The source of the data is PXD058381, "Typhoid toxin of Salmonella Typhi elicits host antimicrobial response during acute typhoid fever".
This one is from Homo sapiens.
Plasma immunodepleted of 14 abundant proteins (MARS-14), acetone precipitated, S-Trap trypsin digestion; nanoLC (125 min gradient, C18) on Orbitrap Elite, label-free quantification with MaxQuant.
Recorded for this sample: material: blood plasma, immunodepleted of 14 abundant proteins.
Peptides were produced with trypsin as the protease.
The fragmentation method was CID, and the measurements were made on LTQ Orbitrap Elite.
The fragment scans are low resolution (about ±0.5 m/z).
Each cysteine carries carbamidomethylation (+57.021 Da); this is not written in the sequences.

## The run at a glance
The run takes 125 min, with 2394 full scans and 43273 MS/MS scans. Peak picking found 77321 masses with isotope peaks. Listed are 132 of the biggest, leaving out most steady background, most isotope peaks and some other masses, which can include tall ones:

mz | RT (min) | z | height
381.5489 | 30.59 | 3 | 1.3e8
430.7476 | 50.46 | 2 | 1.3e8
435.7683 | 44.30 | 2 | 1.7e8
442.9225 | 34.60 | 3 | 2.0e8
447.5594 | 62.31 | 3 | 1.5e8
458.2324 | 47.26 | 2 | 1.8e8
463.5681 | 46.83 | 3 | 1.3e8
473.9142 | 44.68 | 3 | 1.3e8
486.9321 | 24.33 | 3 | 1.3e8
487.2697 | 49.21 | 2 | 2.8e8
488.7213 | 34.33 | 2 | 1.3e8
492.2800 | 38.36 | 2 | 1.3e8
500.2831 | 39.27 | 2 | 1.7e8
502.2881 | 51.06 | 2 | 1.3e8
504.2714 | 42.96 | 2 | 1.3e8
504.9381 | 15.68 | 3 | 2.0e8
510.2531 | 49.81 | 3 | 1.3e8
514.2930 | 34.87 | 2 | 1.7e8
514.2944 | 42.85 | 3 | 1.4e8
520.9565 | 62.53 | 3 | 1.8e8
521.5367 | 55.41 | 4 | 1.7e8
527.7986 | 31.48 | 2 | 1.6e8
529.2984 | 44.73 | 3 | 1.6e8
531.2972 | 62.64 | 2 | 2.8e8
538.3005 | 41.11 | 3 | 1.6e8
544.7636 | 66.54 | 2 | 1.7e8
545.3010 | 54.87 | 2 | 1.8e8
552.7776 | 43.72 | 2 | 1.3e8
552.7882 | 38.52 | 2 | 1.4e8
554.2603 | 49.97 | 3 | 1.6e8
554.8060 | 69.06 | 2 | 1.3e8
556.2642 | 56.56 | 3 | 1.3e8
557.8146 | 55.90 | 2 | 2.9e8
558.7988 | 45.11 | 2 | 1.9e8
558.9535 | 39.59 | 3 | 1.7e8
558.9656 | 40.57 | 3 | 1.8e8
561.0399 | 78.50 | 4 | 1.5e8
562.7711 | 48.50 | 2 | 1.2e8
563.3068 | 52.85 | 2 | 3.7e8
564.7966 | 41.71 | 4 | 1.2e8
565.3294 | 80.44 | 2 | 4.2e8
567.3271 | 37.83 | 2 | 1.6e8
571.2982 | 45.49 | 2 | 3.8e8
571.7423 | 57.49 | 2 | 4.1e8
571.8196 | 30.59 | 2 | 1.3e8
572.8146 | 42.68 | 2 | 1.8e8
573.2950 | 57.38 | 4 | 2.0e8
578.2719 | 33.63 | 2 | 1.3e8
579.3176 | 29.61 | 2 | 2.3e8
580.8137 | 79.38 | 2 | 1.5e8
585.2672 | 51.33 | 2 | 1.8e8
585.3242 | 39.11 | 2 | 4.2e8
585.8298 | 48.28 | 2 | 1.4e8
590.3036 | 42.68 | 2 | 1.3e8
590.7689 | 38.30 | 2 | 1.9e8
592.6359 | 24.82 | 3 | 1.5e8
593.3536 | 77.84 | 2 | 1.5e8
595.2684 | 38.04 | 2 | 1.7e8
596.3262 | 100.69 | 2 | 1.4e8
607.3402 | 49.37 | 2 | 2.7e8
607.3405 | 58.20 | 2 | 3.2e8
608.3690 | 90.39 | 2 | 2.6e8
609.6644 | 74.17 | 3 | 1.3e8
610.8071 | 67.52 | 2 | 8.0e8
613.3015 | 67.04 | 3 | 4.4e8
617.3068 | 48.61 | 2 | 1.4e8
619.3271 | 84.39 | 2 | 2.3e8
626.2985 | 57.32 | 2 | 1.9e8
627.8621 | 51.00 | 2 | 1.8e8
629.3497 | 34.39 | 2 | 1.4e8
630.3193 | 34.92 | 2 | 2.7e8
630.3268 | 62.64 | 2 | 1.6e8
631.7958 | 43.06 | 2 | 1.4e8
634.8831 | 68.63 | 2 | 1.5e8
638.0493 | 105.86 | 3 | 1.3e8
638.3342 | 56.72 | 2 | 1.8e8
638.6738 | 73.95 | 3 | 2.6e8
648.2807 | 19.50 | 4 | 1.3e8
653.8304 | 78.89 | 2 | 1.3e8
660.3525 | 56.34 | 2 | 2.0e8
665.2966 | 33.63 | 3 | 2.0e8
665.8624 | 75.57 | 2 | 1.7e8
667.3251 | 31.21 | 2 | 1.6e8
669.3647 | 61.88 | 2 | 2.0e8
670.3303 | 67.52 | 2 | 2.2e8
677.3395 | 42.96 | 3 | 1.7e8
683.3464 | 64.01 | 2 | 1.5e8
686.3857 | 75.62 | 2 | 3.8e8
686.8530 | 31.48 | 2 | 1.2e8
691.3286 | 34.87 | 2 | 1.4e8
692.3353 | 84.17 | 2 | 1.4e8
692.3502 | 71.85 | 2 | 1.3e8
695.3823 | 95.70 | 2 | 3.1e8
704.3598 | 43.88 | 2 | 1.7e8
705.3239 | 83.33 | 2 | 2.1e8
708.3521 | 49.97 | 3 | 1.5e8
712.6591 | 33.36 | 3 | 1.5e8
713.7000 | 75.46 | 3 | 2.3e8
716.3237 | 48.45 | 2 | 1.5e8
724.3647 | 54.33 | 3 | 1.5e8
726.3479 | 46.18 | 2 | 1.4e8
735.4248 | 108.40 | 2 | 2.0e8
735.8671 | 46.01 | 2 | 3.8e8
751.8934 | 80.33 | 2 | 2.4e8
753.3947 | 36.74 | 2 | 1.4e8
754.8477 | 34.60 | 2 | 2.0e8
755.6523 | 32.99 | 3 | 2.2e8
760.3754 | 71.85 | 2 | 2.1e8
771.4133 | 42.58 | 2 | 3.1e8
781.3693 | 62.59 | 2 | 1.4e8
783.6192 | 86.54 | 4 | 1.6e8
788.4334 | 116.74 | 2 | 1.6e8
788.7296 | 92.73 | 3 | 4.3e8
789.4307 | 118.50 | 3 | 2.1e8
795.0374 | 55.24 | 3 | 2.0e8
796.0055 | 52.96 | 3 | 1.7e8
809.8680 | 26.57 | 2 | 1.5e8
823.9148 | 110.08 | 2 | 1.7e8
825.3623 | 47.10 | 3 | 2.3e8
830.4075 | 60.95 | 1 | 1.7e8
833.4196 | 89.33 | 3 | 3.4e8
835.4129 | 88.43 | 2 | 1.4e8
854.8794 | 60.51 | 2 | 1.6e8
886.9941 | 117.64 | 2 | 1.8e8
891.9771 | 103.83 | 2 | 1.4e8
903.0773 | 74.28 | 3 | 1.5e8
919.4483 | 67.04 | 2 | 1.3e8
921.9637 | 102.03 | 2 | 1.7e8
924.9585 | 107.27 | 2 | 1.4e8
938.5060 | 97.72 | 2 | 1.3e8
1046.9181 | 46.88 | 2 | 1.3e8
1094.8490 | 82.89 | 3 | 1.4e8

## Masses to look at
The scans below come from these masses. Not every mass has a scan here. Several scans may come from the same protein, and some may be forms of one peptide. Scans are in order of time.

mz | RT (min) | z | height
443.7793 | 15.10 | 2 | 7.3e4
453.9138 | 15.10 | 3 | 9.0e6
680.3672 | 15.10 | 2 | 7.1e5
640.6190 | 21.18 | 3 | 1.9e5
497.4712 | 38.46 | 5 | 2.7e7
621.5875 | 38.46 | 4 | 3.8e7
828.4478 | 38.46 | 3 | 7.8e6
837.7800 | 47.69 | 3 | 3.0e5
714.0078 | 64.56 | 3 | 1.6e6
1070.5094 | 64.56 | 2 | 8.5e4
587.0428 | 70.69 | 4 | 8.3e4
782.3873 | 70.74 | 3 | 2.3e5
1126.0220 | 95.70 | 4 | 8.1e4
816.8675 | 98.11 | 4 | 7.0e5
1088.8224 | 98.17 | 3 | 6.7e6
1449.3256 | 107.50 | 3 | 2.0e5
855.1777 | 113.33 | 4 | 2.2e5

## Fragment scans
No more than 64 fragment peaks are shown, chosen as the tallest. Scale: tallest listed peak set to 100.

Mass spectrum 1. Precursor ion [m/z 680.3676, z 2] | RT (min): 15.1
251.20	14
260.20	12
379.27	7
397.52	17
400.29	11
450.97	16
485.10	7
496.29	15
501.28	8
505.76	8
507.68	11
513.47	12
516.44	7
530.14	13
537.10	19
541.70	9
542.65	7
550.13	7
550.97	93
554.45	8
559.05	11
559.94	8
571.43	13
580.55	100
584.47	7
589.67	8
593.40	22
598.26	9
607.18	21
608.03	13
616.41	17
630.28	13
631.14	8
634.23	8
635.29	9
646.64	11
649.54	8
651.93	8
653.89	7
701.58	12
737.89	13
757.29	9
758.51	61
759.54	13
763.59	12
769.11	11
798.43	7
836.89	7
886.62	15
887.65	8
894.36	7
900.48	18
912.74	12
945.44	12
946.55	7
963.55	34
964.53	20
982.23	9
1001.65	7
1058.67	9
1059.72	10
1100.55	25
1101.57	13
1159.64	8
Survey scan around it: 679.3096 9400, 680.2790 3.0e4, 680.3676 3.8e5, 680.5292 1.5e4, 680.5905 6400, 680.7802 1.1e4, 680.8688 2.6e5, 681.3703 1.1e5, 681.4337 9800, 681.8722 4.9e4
Best candidate: AETGDKVYVHLK (confident, 99%)
Identified fragments: 260.20: y2+, 379.27: y3-H2O+, 496.29: y4+, 501.28: y8++, 530.14: y9++, 550.97: b10++, 580.55: y10++, 584.47: b6-H2O+, 758.51: y6+, 759.54: y6+ iso1, 886.62: y7+, 887.65: y7+ iso1, 945.44: b9-H2O+, 963.55: b9+, 964.53: b9+ iso1, 1001.65: y8+, 1058.67: y9+, 1100.55: b10+, 1101.57: b10+ iso1, 1159.64: y10+

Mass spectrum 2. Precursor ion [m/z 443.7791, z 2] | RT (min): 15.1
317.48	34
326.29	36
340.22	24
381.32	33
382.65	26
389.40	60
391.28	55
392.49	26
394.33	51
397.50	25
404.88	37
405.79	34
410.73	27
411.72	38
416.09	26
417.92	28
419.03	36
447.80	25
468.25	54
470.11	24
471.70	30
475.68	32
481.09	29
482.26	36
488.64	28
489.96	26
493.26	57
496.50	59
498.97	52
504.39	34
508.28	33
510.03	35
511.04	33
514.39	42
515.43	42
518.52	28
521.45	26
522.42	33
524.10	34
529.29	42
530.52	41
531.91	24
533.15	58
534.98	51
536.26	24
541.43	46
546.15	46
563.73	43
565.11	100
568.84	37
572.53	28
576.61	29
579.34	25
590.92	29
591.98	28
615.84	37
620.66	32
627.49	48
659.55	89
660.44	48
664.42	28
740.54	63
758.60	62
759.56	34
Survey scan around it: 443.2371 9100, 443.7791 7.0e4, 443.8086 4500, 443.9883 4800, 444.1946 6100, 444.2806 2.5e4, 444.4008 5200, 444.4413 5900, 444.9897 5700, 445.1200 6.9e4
Relative to scan 1, the neutral mass is about 473.18 Da lighter. The two peak together, so the shorter may have broken off the longer in the ion source. Recurring here: that scan's y4+ and y6+. Moved by the same mass: scan 1's b10+ to 627.49 (b5+ here).
Best candidate: KVYVHLK (leaning, 80%) / none of these (doubtful, 20%)
Identified fragments: 391.28: b3+, 397.50: y3+, 496.50: y4+, 627.49: b5+, 659.55: y5+, 660.44: y5+ iso1, 740.54: b6+, 758.60: y6+, 759.56: y6+ iso1

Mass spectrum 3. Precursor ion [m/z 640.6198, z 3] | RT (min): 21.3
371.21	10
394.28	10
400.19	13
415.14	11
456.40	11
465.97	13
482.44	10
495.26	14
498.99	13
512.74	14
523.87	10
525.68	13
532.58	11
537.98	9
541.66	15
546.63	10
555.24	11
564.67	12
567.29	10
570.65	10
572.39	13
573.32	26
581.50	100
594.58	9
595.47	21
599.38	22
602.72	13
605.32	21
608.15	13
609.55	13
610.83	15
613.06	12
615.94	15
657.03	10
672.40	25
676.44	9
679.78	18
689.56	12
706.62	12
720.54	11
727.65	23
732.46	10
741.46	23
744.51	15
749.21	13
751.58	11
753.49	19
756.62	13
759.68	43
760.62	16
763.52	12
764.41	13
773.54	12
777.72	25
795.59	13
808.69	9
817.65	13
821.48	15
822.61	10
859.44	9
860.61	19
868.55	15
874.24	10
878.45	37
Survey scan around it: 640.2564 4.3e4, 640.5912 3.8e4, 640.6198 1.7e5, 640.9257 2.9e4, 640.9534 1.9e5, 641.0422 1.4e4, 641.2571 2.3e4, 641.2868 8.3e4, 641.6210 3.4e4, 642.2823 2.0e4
Best candidate: LATEEQSPGEGDGNCVTR (confident, 99%)
Identified fragments: 581.50: y11++, 672.40: b6+, 753.49: y14++, 759.68: b7+, 760.62: b7+ iso1, 773.54: b15++, 821.48: y7+, 868.55: y16++, 878.45: y8+

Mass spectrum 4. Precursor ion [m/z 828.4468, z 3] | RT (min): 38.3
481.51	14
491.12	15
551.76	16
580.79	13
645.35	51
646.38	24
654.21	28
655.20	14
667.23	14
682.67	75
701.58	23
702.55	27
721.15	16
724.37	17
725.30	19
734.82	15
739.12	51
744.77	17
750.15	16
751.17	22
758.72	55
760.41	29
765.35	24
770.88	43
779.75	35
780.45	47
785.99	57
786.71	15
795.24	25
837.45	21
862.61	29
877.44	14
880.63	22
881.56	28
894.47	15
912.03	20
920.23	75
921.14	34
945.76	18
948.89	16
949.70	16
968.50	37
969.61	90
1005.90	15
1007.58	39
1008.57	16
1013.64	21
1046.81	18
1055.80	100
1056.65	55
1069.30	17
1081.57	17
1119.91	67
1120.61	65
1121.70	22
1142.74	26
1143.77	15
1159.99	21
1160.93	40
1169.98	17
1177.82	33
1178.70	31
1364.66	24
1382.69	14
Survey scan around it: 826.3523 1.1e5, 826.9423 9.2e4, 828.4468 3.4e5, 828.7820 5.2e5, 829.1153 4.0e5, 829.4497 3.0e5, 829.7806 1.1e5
Best candidate: KAEEEHLGILGPQLHADVGDKVK (confident, 99%)
Identified fragments: 645.35: y6+, 646.38: y6+ iso1, 682.67: y13++, 724.37: b6+, 739.12: y14++, 758.72: b14++, 760.41: y7+, 785.99: y22+++, 837.45: b7+, 862.61: b16++, 877.44: b8-NH3+, 880.63: y17++, 894.47: b8+, 920.23: b17++, 948.89: y18++, 968.50: y9+, 969.61: b18++, 1007.58: b9+, 1008.57: b9+ iso1, 1013.64: y19++, 1055.80: b20++, 1081.57: y10+, 1119.91: b21++, 1120.61: b10+, 1121.70: b10+ iso1, 1142.74: y21++

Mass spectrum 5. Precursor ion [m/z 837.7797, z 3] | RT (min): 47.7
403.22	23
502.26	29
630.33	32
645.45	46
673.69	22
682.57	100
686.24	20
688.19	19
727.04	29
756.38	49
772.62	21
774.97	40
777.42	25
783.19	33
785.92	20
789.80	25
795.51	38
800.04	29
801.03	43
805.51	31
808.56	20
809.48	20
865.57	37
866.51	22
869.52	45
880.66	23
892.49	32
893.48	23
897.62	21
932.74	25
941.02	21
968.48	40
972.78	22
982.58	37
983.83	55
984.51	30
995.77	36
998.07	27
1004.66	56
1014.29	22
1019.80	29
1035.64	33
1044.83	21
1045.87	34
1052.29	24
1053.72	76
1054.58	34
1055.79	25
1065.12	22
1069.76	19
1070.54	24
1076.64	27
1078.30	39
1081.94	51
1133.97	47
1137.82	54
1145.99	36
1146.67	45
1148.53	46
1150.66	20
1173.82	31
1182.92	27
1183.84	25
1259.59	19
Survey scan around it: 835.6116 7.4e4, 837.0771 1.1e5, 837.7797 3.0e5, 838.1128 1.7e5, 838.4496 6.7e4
Best candidate: K[Formyl]AEEEHLGILGPQLHADVGDKVK (tentative, 45%) / [Formyl]-KAEEEHLGILGPQLHADVGDKVK (doubtful, 20%) / none of these (doubtful, 35%)
Identified fragments (best match): 645.45: y6+, 682.57: y13++, 772.62: b14++, 795.51: y15++, 865.57: b7+, 866.51: b7+ iso1, 880.66: y17++, 968.48: y9+, 983.83: b18++, 1035.64: b9+, 1069.76: b20++, 1078.30: y20++, 1133.97: b21++, 1148.53: b10+

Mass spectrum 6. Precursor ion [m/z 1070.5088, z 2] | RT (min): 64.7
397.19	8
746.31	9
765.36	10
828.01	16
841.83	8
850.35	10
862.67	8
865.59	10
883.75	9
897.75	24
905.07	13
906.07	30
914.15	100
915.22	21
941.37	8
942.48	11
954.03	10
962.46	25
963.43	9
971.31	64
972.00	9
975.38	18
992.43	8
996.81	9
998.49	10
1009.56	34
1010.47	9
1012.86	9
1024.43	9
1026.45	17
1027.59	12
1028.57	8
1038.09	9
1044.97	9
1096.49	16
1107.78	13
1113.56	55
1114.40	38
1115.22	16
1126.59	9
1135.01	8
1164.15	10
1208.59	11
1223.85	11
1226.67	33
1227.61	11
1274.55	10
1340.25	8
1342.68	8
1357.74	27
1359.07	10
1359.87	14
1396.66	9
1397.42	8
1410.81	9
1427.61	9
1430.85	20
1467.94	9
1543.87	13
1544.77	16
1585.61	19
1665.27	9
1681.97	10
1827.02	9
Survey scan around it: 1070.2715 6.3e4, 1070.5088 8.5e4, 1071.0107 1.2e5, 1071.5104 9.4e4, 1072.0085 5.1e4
Best candidate: AQNPGEWMLSCQNLNHLK (confident, 99%)
Identified fragments: 397.19: y3+, 765.36: b7-H2O+, 865.59: y14++, 914.15: y15++, 941.37: b16++, 971.31: y16++, 1009.56: b9-H2O+ or y8-NH3+, 1026.45: y8+, 1096.49: b10-H2O+ or y9-NH3+, 1113.56: y9+, 1114.40: y9+ iso1, 1208.59: y10-H2O+, 1226.67: y10+, 1227.61: y10+ iso1, 1274.55: b11+, 1357.74: y11+, 1543.87: y12+, 1827.02: y15+

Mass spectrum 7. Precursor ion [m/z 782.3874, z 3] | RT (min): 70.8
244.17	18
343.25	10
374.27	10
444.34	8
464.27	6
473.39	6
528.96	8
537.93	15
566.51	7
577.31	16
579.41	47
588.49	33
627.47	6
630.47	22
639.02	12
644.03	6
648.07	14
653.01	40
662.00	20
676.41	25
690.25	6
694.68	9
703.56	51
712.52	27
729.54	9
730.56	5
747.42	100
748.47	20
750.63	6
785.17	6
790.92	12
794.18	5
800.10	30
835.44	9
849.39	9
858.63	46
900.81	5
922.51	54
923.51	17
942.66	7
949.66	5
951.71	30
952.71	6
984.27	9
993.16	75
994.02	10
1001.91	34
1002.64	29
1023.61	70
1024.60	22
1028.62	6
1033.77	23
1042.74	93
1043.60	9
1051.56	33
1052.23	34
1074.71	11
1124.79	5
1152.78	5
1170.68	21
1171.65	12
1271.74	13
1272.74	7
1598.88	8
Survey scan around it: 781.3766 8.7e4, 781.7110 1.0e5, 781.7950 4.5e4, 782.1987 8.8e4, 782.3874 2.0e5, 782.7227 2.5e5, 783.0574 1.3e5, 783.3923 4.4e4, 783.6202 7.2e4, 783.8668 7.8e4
Best candidate: PPSASHVAPTETFTYEWTVPK (confident, 99%)
Identified fragments: 244.17: y2+, 343.25: y3+, 374.27: b8++, 444.34: y4+, 464.27: b10-H2O++, 473.39: b10++, 528.96: b11-H2O++, 537.93: b11++, 577.31: b6+, 579.41: b12-H2O++, 588.49: b12++, 627.47: y10-H2O++, 630.47: y5+, 653.01: b13-H2O++, 662.00: b13++, 676.41: b7+, 703.56: b14-H2O++, 712.52: b14++, 747.42: b8+, 748.47: b8+ iso1, 785.17: b15-H2O++, 790.92: y13-H2O++, 794.18: b15++, 800.10: y13++, 835.44: y14++, 849.39: b16-H2O++, 858.63: b16++, 922.51: y7+, 923.51: y7+ iso1, 942.66: b17-H2O++, 951.71: b17++, 993.16: b18-H2O++, 1001.91: b18++, 1023.61: y8+, 1024.60: y8+ iso1, 1042.74: b19-H2O++, 1051.56: b19++, 1074.71: b11+, 1124.79: y20++, 1152.78: y9-H2O+, 1170.68: y9+, 1171.65: y9+ iso1, 1271.74: y10+, 1272.74: y10+ iso1, 1598.88: y13+

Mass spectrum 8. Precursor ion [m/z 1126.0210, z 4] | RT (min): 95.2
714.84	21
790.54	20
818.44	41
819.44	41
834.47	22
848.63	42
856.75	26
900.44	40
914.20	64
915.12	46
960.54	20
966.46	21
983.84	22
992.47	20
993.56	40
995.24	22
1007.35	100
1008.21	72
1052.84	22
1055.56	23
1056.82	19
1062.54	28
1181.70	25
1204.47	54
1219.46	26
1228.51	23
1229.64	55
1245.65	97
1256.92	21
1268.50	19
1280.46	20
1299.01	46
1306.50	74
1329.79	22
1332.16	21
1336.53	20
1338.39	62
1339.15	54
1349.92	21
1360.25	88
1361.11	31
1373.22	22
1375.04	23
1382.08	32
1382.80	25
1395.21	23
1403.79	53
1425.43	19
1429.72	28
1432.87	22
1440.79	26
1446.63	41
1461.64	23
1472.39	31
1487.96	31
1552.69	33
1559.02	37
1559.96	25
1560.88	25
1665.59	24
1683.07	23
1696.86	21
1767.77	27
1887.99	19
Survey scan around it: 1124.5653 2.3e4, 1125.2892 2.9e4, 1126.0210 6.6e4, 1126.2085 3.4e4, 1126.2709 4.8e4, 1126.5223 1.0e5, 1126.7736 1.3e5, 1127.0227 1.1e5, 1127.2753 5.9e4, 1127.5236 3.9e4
Best candidate: RDTANLFPQTSLTLHMWPDTEGTFNVECLTTDHYTGGM[Oxidation]K (fairly confident, 85%) / none of these (doubtful, 15%)
Identified fragments: 790.54: a7+, 818.44: b7+, 819.44: b21+++, 848.63: b15++, 914.20: b16++, 1007.35: b17++ or y9-H2O+, 1055.56: b18++, 1256.92: b22++, 1338.39: y23++, 1403.79: y24++, 1472.39: y25++, 1559.02: b14+, 1559.96: b14+ iso1

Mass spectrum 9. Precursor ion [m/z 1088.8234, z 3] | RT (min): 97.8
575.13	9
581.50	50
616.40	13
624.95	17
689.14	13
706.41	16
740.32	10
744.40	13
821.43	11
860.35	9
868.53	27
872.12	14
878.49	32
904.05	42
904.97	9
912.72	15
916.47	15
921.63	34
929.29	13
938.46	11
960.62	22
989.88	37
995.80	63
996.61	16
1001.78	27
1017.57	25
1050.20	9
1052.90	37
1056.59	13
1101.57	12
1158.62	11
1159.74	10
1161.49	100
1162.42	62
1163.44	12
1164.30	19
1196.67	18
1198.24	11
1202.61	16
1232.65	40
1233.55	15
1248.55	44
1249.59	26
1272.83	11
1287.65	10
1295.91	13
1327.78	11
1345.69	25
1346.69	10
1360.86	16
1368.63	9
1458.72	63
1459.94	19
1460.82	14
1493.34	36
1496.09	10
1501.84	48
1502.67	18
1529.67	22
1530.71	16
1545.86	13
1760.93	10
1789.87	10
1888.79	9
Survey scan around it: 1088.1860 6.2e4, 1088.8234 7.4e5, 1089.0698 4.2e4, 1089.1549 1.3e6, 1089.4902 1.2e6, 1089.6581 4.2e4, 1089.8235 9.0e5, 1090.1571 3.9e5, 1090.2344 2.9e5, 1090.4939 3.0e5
Against scan 3, the neutral mass is about 1344.61 Da heavier. Shared peaks include scan 3's y7+, y8+, y11++ and y16++.
Best candidate: VYPGEQYTYMLLATEEQSPGEGDGNCVTR (confident, 99%)
Identified fragments: 581.50: y11++, 624.95: y12++, 706.41: y6+, 744.40: y14-H2O++, 821.43: y7+, 860.35: y8-H2O+, 868.53: y16++, 878.49: y8+, 904.05: y17++, 938.46: b8+, 960.62: y18++, 1052.90: b18++, 1101.57: b9+, 1161.49: y11+, 1162.42: y11+ iso1, 1164.30: y21++, 1232.65: b10+, 1233.55: b10+ iso1, 1248.55: y12+, 1249.59: y12+ iso1, 1295.91: y23++, 1345.69: b11+, 1346.69: b11+ iso1, 1458.72: b12+, 1501.84: y27++, 1529.67: b13+, 1530.71: b13+ iso1, 1545.86: b28++, 1888.79: b16+

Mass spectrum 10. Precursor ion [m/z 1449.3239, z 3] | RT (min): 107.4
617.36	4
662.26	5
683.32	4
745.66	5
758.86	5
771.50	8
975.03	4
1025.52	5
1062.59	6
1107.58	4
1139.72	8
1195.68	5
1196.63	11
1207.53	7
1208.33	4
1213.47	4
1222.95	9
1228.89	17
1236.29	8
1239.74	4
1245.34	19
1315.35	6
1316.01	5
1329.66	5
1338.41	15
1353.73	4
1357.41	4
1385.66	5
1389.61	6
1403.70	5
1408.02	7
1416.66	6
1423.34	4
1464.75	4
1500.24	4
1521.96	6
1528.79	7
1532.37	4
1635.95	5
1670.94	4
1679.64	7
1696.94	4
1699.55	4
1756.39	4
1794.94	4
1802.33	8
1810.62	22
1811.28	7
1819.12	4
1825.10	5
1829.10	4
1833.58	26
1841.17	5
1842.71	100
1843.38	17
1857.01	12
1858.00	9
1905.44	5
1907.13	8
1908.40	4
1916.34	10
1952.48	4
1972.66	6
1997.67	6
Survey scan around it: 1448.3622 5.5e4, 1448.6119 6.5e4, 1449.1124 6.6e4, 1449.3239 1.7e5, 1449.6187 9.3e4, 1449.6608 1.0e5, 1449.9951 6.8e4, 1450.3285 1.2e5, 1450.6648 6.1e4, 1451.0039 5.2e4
Best candidate: DTANLFPQTSLTLHMWPDTEGTFN[Deamidated]VECLTTDHYTGGM[Oxidation]K (tentative, 50%) / DTANLFPQTSLTLHMWPDTEGTFNVECLTTDHYTGGM[Oxidation]K via the M+1 peak (doubtful, 20%) / none of these (doubtful, 30%)
Identified fragments (best match): 662.26: b6+, 1025.52: y9+, 1139.72: y20++, 1196.63: y31+++, 1222.95: y32-H2O+++, 1228.89: b22++ or y32+++, 1239.74: y11+, 1245.34: y22++, 1338.41: y23++, 1385.66: b13-NH3+, 1528.79: y13+, 1679.64: y29++, 1842.71: y32++, 1857.01: b16+, 1858.00: b16+ iso1, 1916.34: y33++

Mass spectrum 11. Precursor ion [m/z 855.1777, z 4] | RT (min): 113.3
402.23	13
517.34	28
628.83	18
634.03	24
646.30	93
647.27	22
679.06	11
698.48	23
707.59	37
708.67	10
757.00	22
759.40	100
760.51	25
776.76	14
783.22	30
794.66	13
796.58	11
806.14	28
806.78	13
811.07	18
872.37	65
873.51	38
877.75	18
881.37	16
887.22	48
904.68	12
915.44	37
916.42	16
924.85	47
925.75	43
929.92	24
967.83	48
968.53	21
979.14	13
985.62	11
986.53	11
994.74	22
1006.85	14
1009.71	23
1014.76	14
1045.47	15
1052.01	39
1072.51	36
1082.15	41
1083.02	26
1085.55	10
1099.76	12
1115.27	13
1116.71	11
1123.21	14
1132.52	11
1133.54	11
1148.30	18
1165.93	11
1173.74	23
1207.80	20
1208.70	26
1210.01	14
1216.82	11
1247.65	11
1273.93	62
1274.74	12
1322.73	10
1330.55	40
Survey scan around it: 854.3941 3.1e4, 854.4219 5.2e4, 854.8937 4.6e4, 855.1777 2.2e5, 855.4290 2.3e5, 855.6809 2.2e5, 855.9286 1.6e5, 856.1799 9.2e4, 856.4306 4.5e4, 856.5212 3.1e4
Best candidate: Q[Deamidated]KDVDKEFYLFPTVFDENESLLLEDNIR (leaning, 70%) / QKDVDKEFYLFPTVFDENESLLLEDNIR via the M+1 peak (doubtful, 10%) / QKDVDKEFYLFPTVFDEN[Deamidated]ESLLLEDNIR (doubtful, 5%) / none of these (doubtful, 15%)
Identified fragments (best match): 402.23: y3+, 517.34: y4+, 646.30: y5+, 647.27: y5+ iso1, 759.40: y6+, 760.51: y6+ iso1, 872.37: y7+, 873.51: y7+ iso1, 887.22: b22+++, 924.85: b23+++, 929.92: b15++, 967.83: b24+++, 968.53: y8-NH3+, 985.62: y8+, 1052.01: b17++, 1072.51: y9+, 1082.15: b27+++, 1132.52: y19++, 1173.74: b19++, 1273.93: b21++, 1330.55: b22++

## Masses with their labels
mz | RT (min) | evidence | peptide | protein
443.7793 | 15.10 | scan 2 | KVYVHLK (uncertain) | CP, if the peptide is right
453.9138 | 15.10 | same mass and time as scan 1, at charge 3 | AETGDKVYVHLK | CP
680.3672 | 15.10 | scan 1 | AETGDKVYVHLK | CP
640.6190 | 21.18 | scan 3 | LATEEQSPGEGDGNCVTR | CP
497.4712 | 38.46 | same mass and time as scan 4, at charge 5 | KAEEEHLGILGPQLHADVGDKVK | CP
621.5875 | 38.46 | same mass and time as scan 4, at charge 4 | KAEEEHLGILGPQLHADVGDKVK | CP
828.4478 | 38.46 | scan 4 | KAEEEHLGILGPQLHADVGDKVK | CP
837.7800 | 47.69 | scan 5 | K[Formyl]AEEEHLGILGPQLHADVGDKVK (only a guess) | CP, if the peptide is right
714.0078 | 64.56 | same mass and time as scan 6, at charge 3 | AQNPGEWMLSCQNLNHLK | CP
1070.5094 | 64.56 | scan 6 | AQNPGEWMLSCQNLNHLK | CP
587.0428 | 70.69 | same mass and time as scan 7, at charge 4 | PPSASHVAPTETFTYEWTVPK | CP
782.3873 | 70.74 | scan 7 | PPSASHVAPTETFTYEWTVPK | CP
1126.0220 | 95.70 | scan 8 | RDTANLFPQTSLTLHMWPDTEGTFNVECLTTDHYTGGM[Oxidation]K | CP
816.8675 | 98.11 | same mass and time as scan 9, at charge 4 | VYPGEQYTYMLLATEEQSPGEGDGNCVTR | CP
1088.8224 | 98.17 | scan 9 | VYPGEQYTYMLLATEEQSPGEGDGNCVTR | CP
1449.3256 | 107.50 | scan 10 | DTANLFPQTSLTLHMWPDTEGTFN[Deamidated]VECLTTDHYTGGM[Oxidation]K (uncertain) | CP, if the peptide is right
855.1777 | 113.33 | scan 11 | Q[Deamidated]KDVDKEFYLFPTVFDENESLLLEDNIR (modification uncertain) | CP

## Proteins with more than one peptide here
- Scans 1, 3, 4, 6, 7, 8, 9 and 11: 8 peptides of Ceruloplasmin (CP, P00450). These scans cover residues 99-110, 149-177, 328-345, 503-523, 571-598, 672-710 and 799-821 of its 1065 residues. Scans 2, 5 and 10 may belong here too.